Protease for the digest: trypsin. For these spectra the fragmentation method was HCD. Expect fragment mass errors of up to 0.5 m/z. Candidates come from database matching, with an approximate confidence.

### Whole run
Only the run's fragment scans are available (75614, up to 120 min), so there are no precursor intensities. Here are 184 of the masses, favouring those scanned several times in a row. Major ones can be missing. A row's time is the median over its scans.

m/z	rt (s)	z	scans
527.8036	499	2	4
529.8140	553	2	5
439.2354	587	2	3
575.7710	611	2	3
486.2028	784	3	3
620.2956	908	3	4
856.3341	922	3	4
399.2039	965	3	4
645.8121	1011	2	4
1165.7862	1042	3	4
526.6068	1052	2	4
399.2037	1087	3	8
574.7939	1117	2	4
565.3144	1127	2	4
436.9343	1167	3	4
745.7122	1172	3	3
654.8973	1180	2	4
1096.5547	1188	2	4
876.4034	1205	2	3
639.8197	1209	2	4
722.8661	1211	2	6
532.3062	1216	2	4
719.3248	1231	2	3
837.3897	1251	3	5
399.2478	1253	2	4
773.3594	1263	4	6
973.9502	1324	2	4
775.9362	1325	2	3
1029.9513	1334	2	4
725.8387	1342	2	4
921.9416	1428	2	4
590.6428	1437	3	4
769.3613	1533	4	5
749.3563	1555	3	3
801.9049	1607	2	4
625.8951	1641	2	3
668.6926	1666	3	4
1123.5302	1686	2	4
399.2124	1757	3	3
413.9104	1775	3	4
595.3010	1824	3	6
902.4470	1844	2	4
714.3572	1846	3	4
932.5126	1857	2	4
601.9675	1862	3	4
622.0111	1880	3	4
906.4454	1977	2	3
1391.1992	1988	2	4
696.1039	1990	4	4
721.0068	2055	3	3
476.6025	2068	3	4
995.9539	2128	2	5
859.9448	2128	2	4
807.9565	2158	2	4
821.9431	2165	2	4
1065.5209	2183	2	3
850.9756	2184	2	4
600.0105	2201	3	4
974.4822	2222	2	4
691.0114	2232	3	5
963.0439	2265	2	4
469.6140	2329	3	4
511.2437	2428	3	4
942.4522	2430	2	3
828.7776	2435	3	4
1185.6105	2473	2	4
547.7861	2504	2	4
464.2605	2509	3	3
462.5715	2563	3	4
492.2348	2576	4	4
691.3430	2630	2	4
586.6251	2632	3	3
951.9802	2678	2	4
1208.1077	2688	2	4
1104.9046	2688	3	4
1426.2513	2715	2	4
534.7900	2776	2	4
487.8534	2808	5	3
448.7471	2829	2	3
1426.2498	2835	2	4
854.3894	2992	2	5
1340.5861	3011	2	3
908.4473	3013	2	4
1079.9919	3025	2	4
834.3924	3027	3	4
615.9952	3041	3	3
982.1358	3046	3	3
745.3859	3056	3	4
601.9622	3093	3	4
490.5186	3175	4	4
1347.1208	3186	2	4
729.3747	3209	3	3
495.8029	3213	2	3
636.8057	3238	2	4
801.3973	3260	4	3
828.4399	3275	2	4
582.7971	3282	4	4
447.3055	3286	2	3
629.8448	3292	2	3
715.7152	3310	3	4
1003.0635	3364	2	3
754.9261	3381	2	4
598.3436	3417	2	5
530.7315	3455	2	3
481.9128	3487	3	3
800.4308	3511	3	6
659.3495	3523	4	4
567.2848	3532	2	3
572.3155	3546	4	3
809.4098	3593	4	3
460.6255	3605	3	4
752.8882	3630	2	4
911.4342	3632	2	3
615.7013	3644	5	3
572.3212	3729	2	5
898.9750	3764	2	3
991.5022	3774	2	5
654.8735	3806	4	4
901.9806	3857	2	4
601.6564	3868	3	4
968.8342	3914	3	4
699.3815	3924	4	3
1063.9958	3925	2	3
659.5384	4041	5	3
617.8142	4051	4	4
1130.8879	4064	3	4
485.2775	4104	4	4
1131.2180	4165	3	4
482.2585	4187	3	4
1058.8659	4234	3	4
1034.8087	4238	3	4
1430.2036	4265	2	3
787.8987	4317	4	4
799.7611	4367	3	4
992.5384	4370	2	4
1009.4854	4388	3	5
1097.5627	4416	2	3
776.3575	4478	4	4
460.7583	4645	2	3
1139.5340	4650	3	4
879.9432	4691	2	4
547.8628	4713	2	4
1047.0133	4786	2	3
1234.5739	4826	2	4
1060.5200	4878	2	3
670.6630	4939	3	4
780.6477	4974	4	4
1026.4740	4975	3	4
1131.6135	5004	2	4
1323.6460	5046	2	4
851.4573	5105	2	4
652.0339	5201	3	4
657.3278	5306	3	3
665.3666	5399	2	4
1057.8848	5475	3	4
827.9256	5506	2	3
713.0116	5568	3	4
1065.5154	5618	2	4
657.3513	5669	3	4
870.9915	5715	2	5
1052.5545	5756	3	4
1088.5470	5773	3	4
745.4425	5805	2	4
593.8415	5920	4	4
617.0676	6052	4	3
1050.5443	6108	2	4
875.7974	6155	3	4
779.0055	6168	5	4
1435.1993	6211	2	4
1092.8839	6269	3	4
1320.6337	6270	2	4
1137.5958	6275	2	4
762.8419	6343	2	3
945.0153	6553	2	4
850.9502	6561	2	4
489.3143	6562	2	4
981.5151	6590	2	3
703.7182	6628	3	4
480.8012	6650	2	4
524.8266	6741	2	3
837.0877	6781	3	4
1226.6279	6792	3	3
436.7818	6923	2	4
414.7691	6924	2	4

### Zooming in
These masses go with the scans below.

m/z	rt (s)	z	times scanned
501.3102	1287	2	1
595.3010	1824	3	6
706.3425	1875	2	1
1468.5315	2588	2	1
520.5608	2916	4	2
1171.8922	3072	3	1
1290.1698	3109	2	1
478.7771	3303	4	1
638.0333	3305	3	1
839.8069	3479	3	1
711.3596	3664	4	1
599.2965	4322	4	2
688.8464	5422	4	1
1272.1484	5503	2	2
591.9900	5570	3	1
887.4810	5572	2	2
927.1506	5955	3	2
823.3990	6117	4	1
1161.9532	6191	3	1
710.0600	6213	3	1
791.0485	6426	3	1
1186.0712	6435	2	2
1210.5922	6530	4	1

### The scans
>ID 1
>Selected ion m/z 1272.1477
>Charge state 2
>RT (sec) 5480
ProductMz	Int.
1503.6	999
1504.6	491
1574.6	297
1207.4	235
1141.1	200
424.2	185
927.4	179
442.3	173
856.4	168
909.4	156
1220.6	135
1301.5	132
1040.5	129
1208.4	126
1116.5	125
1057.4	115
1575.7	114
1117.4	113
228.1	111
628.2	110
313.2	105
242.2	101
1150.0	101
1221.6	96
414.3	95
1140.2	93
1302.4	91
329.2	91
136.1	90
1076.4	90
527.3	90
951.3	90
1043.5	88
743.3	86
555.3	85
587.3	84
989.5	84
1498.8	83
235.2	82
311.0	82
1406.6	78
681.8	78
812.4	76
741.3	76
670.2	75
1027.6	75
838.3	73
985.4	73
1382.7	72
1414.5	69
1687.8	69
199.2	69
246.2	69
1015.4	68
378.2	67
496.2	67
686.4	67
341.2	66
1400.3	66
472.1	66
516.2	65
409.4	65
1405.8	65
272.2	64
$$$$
Marked peaks:
mz,ion
136.1,imm Y
228.1,b3
313.2,a4
341.2,b4
414.3,a5
424.2,b5-H2O
442.3,b5
527.3,a6
555.3,b6
670.2,b7
741.3,b8
743.3,y13-H2O++
838.3,b9-H2O
856.4,b9
951.3,b10-H2O
1040.5,b11
1057.4,y9
1220.6,y10
1221.6,y10 M+1
1406.6,y12
1503.6,y13
1504.6,y13 M+1
1574.6,y14
1575.7,y14 M+1
1687.8,y15
Proposed peptide: IGGITLDADLAPGEYRPLTEEEIA
Estimated confidence: firm

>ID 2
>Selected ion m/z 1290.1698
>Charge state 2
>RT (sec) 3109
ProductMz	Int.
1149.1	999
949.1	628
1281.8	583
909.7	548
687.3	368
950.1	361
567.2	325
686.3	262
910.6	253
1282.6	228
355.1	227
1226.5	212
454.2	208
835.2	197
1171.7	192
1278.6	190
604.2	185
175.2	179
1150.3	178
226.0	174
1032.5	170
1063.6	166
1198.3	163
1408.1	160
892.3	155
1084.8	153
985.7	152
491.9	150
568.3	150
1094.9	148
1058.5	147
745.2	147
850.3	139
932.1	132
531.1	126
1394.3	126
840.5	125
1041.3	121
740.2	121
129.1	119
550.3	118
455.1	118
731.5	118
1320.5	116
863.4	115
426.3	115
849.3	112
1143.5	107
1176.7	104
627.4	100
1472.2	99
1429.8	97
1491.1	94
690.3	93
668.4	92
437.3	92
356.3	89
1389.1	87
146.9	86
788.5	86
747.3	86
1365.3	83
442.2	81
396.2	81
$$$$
Marked peaks: no assignments
Proposed peptide: unassigned

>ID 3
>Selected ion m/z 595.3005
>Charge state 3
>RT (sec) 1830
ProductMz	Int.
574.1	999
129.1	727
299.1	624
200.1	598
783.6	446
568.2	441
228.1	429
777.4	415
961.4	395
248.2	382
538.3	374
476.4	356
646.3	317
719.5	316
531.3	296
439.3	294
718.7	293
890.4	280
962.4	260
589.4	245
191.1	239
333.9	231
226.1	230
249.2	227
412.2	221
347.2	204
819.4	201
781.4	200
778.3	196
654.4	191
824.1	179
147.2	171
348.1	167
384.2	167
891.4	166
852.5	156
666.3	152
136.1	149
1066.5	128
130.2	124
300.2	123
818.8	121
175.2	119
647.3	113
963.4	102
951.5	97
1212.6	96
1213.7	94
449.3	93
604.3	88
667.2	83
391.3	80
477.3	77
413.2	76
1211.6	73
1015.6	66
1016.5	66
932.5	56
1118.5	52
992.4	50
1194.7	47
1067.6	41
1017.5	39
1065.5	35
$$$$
Marked peaks:
mz,ion
129.1,y1-H2O
147.2,y1
191.1,a2
654.4,b11++
783.6,y13++
819.4,b14++
1066.5,y9
1067.6,y9 M+1
1194.7,y10
Proposed peptide: MSELEKLEEAFSRSK
Estimated confidence: fair
Alternatives: M[+15.9949]ASELLDVQDKVYTR - speculative
The evidence is split between these peptides.

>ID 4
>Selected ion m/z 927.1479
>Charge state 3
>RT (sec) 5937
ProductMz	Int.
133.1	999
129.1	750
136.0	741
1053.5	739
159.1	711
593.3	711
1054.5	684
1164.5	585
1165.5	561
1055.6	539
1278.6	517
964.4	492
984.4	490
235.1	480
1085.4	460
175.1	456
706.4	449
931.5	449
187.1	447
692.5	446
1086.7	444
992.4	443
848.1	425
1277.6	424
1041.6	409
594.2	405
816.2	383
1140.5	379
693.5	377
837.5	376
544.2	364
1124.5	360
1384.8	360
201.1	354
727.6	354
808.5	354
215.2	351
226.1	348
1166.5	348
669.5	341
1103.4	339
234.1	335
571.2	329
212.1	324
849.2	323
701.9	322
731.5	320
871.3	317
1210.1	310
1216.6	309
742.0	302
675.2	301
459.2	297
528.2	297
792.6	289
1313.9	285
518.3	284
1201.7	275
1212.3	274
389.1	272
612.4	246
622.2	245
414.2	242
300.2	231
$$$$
Marked peaks: no assignments
Proposed peptide: no peptide assigned

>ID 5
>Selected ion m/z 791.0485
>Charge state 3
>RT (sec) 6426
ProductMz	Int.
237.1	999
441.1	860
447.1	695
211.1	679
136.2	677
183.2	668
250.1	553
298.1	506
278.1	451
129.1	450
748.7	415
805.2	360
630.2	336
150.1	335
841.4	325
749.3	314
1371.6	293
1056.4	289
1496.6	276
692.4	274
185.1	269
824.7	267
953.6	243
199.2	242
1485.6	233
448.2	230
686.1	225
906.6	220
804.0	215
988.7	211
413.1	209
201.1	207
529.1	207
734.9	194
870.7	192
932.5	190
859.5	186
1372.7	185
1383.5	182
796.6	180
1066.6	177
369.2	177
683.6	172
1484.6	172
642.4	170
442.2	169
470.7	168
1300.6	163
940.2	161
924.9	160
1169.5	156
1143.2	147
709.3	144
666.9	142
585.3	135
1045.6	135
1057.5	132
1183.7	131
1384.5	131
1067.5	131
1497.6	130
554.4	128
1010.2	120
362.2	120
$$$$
Marked peaks:
mz,ion
136.2,imm Y
150.1,y1
237.1,y2
250.1,a2
278.1,b2
413.1,a3
441.1,b3
442.2,b3 M+1
447.1,y4
448.2,y4 M+1
692.4,b12++
748.7,b13++
796.6,b14-H2O++
805.2,b14++
906.6,b16++
988.7,y9
1383.5,b12
1384.5,b12 M+1
1496.6,b13
1497.6,b13 M+1
Proposed peptide: NYYPTTDGREDAIIMALPISM
Estimated confidence: firm

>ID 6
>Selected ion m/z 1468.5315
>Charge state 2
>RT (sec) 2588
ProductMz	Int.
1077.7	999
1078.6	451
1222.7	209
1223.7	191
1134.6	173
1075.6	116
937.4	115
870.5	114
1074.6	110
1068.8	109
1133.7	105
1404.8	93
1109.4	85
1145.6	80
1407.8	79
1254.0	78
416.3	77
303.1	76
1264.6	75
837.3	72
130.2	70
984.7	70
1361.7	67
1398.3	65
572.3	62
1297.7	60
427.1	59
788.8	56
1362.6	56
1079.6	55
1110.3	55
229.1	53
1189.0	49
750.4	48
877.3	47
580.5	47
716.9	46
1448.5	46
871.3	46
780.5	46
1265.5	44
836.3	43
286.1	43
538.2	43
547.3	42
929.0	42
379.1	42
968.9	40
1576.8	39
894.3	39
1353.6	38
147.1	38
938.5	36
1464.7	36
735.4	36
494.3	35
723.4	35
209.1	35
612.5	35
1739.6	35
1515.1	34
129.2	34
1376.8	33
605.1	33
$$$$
Marked peaks: no assignments
Proposed peptide: no peptide assigned

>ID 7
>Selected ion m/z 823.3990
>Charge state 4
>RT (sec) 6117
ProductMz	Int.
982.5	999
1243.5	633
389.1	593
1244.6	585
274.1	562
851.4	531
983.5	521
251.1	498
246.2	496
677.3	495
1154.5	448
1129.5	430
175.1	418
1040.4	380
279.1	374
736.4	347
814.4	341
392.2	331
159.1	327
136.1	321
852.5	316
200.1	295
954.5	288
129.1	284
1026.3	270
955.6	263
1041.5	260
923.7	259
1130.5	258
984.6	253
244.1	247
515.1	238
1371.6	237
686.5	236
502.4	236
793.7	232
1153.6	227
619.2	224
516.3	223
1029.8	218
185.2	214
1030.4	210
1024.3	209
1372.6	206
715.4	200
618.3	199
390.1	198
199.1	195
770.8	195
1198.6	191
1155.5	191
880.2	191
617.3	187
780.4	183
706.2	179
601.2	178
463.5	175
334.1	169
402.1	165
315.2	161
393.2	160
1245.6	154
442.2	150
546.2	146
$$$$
Marked peaks: no assignments
Proposed peptide: unknown

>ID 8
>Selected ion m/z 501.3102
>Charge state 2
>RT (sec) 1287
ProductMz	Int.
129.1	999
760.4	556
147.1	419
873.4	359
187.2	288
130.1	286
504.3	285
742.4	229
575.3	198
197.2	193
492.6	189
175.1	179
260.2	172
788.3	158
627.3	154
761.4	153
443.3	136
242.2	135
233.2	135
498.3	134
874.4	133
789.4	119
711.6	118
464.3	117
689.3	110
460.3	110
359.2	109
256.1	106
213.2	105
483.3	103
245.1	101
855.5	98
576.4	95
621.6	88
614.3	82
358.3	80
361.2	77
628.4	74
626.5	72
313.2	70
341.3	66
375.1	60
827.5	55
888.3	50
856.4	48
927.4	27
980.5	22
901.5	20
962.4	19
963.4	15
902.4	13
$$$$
Marked peaks:
mz,ion
129.1,y1-H2O
147.1,y1
242.2,b2
260.2,y2
313.2,b3
492.6,parent-H2O++
498.3,b5
504.3,y4
575.3,y5
576.4,y5 M+1
689.3,y6
742.4,b7
760.4,y7
761.4,y7 M+1
827.5,a8
855.5,b8
873.4,y8
874.4,y8 M+1
Proposed peptide: KLANAPFIK
Estimated confidence: firm

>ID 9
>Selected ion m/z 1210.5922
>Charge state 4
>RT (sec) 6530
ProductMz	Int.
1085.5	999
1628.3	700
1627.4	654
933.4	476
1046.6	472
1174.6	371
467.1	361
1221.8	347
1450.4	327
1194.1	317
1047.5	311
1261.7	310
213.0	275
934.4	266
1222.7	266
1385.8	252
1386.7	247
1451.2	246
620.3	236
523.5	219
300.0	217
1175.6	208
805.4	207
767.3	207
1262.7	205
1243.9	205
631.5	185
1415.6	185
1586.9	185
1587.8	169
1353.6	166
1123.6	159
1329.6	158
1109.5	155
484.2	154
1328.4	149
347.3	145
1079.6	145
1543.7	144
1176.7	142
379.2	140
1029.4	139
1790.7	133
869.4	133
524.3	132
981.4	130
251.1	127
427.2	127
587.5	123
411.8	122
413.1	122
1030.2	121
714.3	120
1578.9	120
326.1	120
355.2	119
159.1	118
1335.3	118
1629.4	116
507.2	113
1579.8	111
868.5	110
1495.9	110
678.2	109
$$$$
Marked peaks:
mz,ion
159.1,imm W
251.1,b2
379.2,b3
467.1,b8++
507.2,b4
587.5,y5
620.3,b5
631.5,b11++
805.4,b7
933.4,b8
934.4,b8 M+1
1046.6,b9
1047.5,b9 M+1
1085.5,y26+++
1174.6,b10
1175.6,b10 M+1
1221.8,y19++
1261.7,b11
1262.7,b11 M+1
1328.4,y21++ or b33-H2O+++
1385.8,y22++ or b24++
1450.4,y23++
1543.7,y24++
1578.9,y25++
1586.9,b14
1587.8,b14 M+1
1627.4,y26++
Proposed peptide: HLQQLGQQIQSPDLPAWEDNVGEWIEEMKEEWRHDVEVLK
Estimated confidence: good

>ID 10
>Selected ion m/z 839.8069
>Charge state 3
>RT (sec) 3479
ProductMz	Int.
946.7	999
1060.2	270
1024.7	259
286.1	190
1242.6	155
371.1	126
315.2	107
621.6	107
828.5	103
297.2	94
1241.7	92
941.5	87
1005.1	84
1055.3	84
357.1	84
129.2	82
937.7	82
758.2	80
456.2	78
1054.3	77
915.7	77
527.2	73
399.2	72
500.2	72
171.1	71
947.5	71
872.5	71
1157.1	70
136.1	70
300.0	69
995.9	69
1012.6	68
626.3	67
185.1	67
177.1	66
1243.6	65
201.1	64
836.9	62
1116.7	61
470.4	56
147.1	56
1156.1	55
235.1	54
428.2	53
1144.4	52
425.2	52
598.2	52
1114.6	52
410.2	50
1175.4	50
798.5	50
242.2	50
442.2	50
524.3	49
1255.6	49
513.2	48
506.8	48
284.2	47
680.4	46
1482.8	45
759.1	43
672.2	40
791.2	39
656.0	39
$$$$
Marked peaks:
mz,ion
129.2,y1-H2O
147.1,y1
171.1,b2
201.1,y2-NH3
286.1,b3
315.2,y3-H2O
371.1,a4
399.2,b4
428.2,y4-H2O
442.2,a5
527.2,b6
626.3,b7
672.2,y6
798.5,y14++
937.7,y17-H2O++
946.7,y17++
1024.7,y19++
1060.2,y20++
1116.7,y21++
1255.6,y11
1482.8,y13
Proposed peptide: VADIAGVPAQINIAEVRKPELDAK
Estimated confidence: firm

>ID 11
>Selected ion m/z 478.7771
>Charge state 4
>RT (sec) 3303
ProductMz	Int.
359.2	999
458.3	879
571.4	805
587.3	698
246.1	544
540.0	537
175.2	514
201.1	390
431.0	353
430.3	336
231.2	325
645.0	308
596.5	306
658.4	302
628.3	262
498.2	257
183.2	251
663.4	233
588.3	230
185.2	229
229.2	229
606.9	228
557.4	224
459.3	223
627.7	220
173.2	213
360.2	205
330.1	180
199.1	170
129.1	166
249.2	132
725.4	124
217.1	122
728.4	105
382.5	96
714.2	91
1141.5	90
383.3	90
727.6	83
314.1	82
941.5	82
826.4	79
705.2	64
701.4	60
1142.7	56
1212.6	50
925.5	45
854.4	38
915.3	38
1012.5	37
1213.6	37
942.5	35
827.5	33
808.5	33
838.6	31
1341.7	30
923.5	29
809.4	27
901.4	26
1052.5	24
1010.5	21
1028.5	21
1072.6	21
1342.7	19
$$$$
Marked peaks:
mz,ion
175.2,y1
199.1,a2
246.1,y2
359.2,y3
360.2,y3 M+1
458.3,y4
459.3,y4 M+1
498.2,b4
571.4,b10++
587.3,y5
588.3,y5 M+1
628.3,b11++
658.4,y6
663.4,b12++
725.4,b6
728.4,b13++
808.5,b7-H2O
826.4,b7
827.5,b7 M+1
923.5,b8-H2O
941.5,b8
942.5,b8 M+1
1012.5,b9
1141.5,b10
1142.7,b10 M+1
Proposed peptide: LLRN[+0.9840]KVTDAEIAEVLAR
Estimated confidence: good

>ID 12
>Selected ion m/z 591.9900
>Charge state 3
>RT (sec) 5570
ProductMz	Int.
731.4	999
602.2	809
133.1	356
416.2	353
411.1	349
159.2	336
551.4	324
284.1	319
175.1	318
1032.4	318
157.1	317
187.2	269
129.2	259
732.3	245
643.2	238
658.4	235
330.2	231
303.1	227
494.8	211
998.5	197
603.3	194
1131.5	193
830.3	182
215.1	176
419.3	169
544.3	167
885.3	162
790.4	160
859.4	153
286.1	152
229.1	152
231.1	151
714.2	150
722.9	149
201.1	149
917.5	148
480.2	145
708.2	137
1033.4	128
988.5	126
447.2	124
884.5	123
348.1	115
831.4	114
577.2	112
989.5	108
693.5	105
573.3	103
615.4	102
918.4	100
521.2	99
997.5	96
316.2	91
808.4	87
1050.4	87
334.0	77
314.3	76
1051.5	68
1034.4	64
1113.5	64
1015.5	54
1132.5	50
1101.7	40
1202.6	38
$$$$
Marked peaks:
mz,ion
157.1,y1-H2O
159.2,imm W
175.1,y1
284.1,b3
286.1,y2-H2O
447.2,b4
544.3,b5
577.2,b11-H2O++
643.2,b6
714.2,y5-NH3
731.4,y5
732.3,y5 M+1
830.3,y6
831.4,y6 M+1
917.5,y7
918.4,y7 M+1
1032.4,y8
1033.4,y8 M+1
1113.5,y9-H2O
1131.5,y9
1132.5,y9 M+1
Proposed peptide: LGLYPVVDSVQWIER
Estimated confidence: firm

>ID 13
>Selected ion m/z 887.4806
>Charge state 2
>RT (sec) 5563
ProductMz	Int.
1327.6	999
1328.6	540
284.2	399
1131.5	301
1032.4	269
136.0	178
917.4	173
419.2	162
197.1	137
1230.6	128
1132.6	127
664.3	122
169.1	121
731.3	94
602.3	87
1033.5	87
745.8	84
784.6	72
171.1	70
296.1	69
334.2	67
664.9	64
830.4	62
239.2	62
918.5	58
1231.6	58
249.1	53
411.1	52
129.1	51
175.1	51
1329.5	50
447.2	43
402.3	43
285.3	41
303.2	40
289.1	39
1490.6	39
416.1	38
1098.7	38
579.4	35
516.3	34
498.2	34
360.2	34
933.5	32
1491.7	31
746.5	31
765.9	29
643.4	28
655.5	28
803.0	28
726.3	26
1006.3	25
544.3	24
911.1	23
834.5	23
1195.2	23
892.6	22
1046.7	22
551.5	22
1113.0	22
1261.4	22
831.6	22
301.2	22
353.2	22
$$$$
Same neutral mass as scan 12, in a different charge state and at about the same time. Shared peaks include that scan's b5, b6, y1, y5, y6, y7, y8 and y9.
Marked peaks:
mz,ion
136.0,imm Y
171.1,b2
175.1,y1
284.2,b3
419.2,a4
447.2,b4
516.3,a5
544.3,b5
643.4,b6
664.3,y11++
731.3,y5
745.8,y12++
830.4,y6
831.6,y6 M+1
917.4,y7
918.5,y7 M+1
1032.4,y8
1033.5,y8 M+1
1131.5,y9
1132.6,y9 M+1
1230.6,y10
1231.6,y10 M+1
1327.6,y11
1328.6,y11 M+1
1490.6,y12
1491.7,y12 M+1
Proposed peptide: LGLYPVVDSVQWIER
Estimated confidence: firm

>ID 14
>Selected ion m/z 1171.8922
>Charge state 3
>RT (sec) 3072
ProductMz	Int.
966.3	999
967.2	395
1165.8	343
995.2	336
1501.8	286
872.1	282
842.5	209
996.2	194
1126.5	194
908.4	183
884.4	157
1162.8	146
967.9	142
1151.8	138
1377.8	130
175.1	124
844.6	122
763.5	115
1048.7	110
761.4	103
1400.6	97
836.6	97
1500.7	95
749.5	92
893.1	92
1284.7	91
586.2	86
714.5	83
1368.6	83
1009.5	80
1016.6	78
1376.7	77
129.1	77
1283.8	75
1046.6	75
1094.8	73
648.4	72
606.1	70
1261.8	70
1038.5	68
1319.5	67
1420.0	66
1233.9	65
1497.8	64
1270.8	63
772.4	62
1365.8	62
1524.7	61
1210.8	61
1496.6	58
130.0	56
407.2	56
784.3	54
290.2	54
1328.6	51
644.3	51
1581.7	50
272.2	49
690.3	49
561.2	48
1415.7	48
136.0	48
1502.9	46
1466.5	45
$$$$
Marked peaks:
mz,ion
136.0,imm Y
175.1,y1
272.2,y2-H2O
290.2,y2
586.2,b6
648.4,y5
714.5,b7
761.4,y6
772.4,b14++
1046.6,y9
1151.8,y20++
1165.8,parent-H2O+++
1210.8,b12
1283.8,b24++
1376.7,b26++
1400.6,y25++
1496.6,y13
1497.8,y13 M+1
Proposed peptide: TRAAGEKPENGVFWESAGEGEYTVADITKEDR via the M+1 peak
Estimated confidence: good

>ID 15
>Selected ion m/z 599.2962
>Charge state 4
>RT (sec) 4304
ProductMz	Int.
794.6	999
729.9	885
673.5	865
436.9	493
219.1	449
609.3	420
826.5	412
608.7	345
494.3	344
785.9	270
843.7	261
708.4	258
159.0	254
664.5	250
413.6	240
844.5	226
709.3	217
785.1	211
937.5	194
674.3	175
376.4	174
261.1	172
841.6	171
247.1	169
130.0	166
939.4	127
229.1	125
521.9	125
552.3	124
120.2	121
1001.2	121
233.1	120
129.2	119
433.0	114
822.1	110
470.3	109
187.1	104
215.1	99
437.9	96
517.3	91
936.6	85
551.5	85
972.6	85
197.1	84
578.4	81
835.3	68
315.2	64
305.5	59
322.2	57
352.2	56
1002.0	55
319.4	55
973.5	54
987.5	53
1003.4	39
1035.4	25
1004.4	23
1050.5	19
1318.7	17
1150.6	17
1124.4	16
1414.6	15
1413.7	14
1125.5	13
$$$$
Marked peaks:
mz,ion
120.2,imm F
159.0,imm W
219.1,a2
229.1,b2-H2O
247.1,b2
322.2,y2
436.9,y7++
494.3,y8++ or a5
608.7,y10++
664.5,y11-H2O++
673.5,y11++
708.4,b6
729.9,y12++
794.6,y13++
936.6,b8
972.6,y16++
987.5,y8
1001.2,y17++
Proposed peptide: VFFGAWVEIENDDGVTHRFR
Estimated confidence: firm

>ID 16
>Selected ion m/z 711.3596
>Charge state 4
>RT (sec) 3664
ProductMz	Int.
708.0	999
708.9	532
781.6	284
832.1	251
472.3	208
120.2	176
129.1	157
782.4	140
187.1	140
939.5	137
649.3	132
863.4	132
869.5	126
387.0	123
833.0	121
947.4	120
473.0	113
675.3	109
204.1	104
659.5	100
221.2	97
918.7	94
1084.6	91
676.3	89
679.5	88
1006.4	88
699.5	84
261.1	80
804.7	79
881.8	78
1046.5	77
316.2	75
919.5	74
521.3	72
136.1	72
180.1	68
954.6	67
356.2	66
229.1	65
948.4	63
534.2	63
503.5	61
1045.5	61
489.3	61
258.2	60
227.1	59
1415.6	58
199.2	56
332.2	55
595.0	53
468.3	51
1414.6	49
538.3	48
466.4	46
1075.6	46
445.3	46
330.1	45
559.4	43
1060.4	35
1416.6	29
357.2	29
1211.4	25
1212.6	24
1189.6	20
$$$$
Marked peaks:
mz,ion
120.2,imm F
136.1,imm Y
229.1,y2-NH3
261.1,b2
356.2,b3-H2O
489.3,b4
538.3,y10++
649.3,y6
675.3,b6
869.5,y16++
918.7,y17++
939.5,b17-H2O++
947.4,y9
954.6,y18++
1006.4,b9
1075.6,y10
1084.6,y20++
Proposed peptide: IM[+15.9949]LDGEPYAVEASEFVKP[+15.9949]GKGQAFAR
Estimated confidence: speculative

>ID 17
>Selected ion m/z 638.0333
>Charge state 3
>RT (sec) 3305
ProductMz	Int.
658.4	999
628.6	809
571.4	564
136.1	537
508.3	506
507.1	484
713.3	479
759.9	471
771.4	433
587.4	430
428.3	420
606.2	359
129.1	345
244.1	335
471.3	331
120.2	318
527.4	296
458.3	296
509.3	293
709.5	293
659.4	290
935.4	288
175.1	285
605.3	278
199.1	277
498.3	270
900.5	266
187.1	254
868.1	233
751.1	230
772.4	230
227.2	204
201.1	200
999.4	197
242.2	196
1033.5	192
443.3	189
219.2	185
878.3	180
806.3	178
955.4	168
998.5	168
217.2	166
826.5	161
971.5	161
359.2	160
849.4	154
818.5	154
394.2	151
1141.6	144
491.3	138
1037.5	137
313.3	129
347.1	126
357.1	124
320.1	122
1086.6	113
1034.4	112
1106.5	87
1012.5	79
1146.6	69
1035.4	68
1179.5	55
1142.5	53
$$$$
Same neutral mass as scan 11, in a different charge state and at about the same time. The peaks in common include scan 11's b9, b10, b10++, y1, y3, y4, y5 and y6.
Marked peaks:
mz,ion
175.1,y1
199.1,a2
227.2,b2
359.2,y3
458.3,y4
471.3,b8++
498.3,b4
507.1,b9++
571.4,b10++
587.4,y5
658.4,y6
659.4,y6 M+1
771.4,y7
772.4,y7 M+1
826.5,b7
900.5,y8 or y16++
971.5,y9
1012.5,b9
1086.6,y10
1141.6,b10
1142.5,b10 M+1
Proposed peptide: LLRN[+0.9840]KVTDAEIAEVLAR
Estimated confidence: fair
Alternatives: LLR[+0.9840]NKVTDAEIAEVLAR - speculative
The site of the modification is ambiguous.

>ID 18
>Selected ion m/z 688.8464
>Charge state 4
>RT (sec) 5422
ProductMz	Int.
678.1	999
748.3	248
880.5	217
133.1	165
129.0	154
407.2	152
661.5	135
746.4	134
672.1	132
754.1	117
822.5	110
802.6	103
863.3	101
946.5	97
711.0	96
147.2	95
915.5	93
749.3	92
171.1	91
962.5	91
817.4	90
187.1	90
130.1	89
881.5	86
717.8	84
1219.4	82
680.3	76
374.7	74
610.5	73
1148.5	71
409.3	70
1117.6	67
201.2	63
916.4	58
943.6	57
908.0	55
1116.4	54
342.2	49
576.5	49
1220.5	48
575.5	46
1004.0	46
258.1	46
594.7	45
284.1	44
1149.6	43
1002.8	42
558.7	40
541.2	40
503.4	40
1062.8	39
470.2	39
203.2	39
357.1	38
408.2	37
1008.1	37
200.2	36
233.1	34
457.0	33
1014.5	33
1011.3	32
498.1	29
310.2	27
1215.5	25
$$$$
Marked peaks:
mz,ion
129.0,y1-H2O
147.2,y1
171.1,b2
284.1,b3
310.2,y2
374.7,y6++
407.2,y3
408.2,y3 M+1
610.5,y10++
717.8,b12++
748.3,y6
749.3,y6 M+1
863.3,y7
880.5,y22+++
962.5,y8
1014.5,y16++
1148.5,y9
1149.6,y9 M+1
1219.4,y10
1220.5,y10 M+1
Proposed peptide: IGLAEEIRHMFHVAWVDPEDPYK
Estimated confidence: firm

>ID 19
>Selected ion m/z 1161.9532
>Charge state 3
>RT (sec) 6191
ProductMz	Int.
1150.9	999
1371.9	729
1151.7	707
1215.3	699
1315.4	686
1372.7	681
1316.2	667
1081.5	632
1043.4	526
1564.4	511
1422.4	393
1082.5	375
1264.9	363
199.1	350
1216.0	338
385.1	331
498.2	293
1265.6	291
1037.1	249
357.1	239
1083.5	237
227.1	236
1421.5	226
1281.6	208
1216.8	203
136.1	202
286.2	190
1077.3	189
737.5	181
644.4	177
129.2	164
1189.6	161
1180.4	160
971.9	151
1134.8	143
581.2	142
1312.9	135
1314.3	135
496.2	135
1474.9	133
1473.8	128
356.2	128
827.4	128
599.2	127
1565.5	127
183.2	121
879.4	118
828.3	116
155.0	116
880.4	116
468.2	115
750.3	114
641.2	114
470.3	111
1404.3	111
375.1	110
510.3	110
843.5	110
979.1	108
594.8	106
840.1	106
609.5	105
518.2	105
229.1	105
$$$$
Marked peaks:
mz,ion
136.1,imm Y
199.1,a2
227.1,b2
356.2,b3
498.2,y5-NH3
510.3,b5
594.8,y10++
641.2,b6
644.4,y11++
737.5,y13++
843.5,y15++ or y23+++
879.4,y16++
1150.9,y21++
1215.3,y22++
1264.9,y23++
1315.4,y24++
1371.9,y25++
1421.5,y26++
1473.8,y13
1474.9,y13 M+1
Proposed peptide: ILEPGMVLTVEPGLYIAPDADVPEQYRGIGIR via the M+2 peak
Estimated confidence: good

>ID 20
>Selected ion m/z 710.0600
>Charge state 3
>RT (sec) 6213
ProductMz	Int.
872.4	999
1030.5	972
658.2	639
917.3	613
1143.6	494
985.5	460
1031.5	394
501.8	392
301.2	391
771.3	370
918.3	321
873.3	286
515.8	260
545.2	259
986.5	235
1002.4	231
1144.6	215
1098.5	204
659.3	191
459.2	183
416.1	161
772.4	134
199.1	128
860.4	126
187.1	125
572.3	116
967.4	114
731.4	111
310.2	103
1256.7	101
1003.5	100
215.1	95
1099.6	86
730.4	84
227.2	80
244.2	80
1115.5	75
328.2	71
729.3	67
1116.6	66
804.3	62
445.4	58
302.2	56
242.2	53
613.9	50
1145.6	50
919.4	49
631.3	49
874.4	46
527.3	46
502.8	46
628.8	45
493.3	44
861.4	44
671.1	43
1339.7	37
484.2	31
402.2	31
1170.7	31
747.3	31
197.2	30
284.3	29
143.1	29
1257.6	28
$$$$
Marked peaks:
mz,ion
242.2,b2
244.2,y2
301.2,y3
416.1,y4
459.2,b8++
484.2,y9-H2O++
493.3,y9++
515.8,b9++
527.3,y5-H2O
545.2,y5
572.3,b10++
628.8,b11++
658.2,y6
659.3,y6 M+1
731.4,b6
771.3,y7
772.4,y7 M+1
860.4,b7
861.4,b7 M+1
872.4,y8
873.3,y8 M+1
917.3,b8
918.3,b8 M+1
985.5,y9
986.5,y9 M+1
1002.4,a9
1030.5,b9
1031.5,b9 M+1
1098.5,y10
1099.6,y10 M+1
1143.6,b10
1144.6,b10 M+1
1256.7,b11
1257.6,b11 M+1
1339.7,b12-H2O
Proposed peptide: IQDRFAEGILLTLIEDGPK
Estimated confidence: firm

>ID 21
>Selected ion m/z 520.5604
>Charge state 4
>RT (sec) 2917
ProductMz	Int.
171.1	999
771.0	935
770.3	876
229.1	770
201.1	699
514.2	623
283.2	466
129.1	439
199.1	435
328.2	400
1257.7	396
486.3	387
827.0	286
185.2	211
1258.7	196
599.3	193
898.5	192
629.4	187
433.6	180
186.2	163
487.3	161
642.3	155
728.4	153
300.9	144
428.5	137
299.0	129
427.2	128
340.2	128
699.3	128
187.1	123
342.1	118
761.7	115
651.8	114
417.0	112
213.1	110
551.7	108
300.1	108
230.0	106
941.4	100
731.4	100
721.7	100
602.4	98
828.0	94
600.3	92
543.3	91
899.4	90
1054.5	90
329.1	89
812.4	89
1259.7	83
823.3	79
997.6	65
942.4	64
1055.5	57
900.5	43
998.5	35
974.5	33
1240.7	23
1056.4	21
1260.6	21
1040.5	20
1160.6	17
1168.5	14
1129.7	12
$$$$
Marked peaks:
mz,ion
129.1,y1-H2O
171.1,a2
199.1,b2
328.2,b3
427.2,b4
486.3,y4
487.3,y4 M+1
514.2,y14+++
551.7,y15+++
599.3,y5
600.3,y5 M+1
629.4,y11++
721.7,y13++
728.4,y6
770.3,y14++
823.3,y7-H2O
827.0,y15++
898.5,y8
899.4,y8 M+1
941.4,y17++
997.6,y9
998.5,y9 M+1
1160.6,y10
1240.7,y11-NH3
1257.7,y11
1258.7,y11 M+1
Proposed peptide: VVEVIPGKPYVGLELPNKK
Estimated confidence: firm

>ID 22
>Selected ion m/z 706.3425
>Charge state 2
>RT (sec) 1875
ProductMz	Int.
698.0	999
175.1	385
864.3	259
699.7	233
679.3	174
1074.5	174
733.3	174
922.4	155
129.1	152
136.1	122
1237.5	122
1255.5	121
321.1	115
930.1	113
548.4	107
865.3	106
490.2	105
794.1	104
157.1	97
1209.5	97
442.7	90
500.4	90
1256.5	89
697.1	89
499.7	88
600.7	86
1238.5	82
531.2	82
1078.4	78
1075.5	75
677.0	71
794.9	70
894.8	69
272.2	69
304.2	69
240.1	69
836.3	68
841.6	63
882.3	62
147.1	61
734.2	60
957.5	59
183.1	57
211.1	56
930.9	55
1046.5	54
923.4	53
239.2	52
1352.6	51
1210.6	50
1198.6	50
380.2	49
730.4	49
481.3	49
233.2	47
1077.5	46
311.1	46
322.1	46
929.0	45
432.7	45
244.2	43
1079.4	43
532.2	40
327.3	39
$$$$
Marked peaks:
mz,ion
129.1,a1
136.1,imm Y
157.1,y1-H2O
175.1,y1
321.1,y2-NH3
490.2,b4
531.2,y4-NH3
548.4,y4
679.3,y5
697.1,parent-H2O++
733.3,b7
734.2,b7 M+1
836.3,a8
864.3,b8
865.3,y7
922.4,y8
923.4,y8 M+1
1046.5,a10
1074.5,b10
1075.5,b10 M+1
1198.6,y10
1209.5,a11
1237.5,b11
1255.5,y11
1256.5,y11 M+1
Proposed peptide: RGFEGGQ[+0.9840]MPLYR
Estimated confidence: firm

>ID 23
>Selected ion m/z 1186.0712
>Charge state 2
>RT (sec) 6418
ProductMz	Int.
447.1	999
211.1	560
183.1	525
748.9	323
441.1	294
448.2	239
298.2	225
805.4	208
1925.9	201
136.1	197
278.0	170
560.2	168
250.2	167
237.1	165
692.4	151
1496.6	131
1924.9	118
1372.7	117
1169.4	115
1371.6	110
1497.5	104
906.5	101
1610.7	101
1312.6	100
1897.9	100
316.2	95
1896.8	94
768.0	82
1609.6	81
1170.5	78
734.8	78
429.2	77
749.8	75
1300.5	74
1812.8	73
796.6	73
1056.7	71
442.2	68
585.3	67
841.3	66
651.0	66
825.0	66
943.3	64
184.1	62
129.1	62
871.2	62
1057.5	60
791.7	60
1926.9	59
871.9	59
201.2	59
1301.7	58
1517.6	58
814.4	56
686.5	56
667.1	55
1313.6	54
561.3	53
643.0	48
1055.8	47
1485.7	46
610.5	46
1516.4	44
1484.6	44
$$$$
The same neutral mass as scan 5, in a different charge state and at about the same time. The peaks in common include that scan's b3, b12++, b13, b13++, b14++, b16++, y2 and y4.
Marked peaks:
mz,ion
136.1,imm Y
237.1,y2
250.2,a2
278.0,b2
429.2,y4-H2O
441.1,b3
442.2,b3 M+1
447.1,y4
448.2,y4 M+1
560.2,y5
561.3,y5 M+1
692.4,b12++
748.9,b13++
805.4,b14++
906.5,b16++
1169.4,a10
1312.6,b11
1313.6,b11 M+1
1496.6,b13
1497.5,b13 M+1
1609.6,b14
1610.7,b14 M+1
1896.8,a17
1924.9,b17
Proposed peptide: NYYPTTDGREDAIIMALPISM
Estimated confidence: firm

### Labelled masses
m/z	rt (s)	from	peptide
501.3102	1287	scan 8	KLANAPFIK
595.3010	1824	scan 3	MSELEKLEEAFSRSK (uncertain)
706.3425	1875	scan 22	RGFEGGQ[+0.9840]MPLYR
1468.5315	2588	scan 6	unknown
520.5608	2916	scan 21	VVEVIPGKPYVGLELPNKK
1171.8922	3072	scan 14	TRAAGEKPENGVFWESAGEGEYTVADITKEDR via the M+1 peak
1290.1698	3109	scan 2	unknown
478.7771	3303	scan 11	LLRN[+0.9840]KVTDAEIAEVLAR
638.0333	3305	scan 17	LLRN[+0.9840]KVTDAEIAEVLAR (site uncertain)
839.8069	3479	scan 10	VADIAGVPAQINIAEVRKPELDAK
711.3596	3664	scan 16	IM[+15.9949]LDGEPYAVEASEFVKP[+15.9949]GKGQAFAR (only a guess)
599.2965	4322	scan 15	VFFGAWVEIENDDGVTHRFR
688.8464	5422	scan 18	IGLAEEIRHMFHVAWVDPEDPYK
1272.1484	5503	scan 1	IGGITLDADLAPGEYRPLTEEEIA
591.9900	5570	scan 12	LGLYPVVDSVQWIER
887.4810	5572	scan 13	LGLYPVVDSVQWIER
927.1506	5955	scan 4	unknown
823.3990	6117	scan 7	unknown
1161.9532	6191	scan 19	ILEPGMVLTVEPGLYIAPDADVPEQYRGIGIR via the M+2 peak
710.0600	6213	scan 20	IQDRFAEGILLTLIEDGPK
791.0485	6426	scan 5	NYYPTTDGREDAIIMALPISM
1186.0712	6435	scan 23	NYYPTTDGREDAIIMALPISM
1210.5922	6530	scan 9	HLQQLGQQIQSPDLPAWEDNVGEWIEEMKEEWRHDVEVLK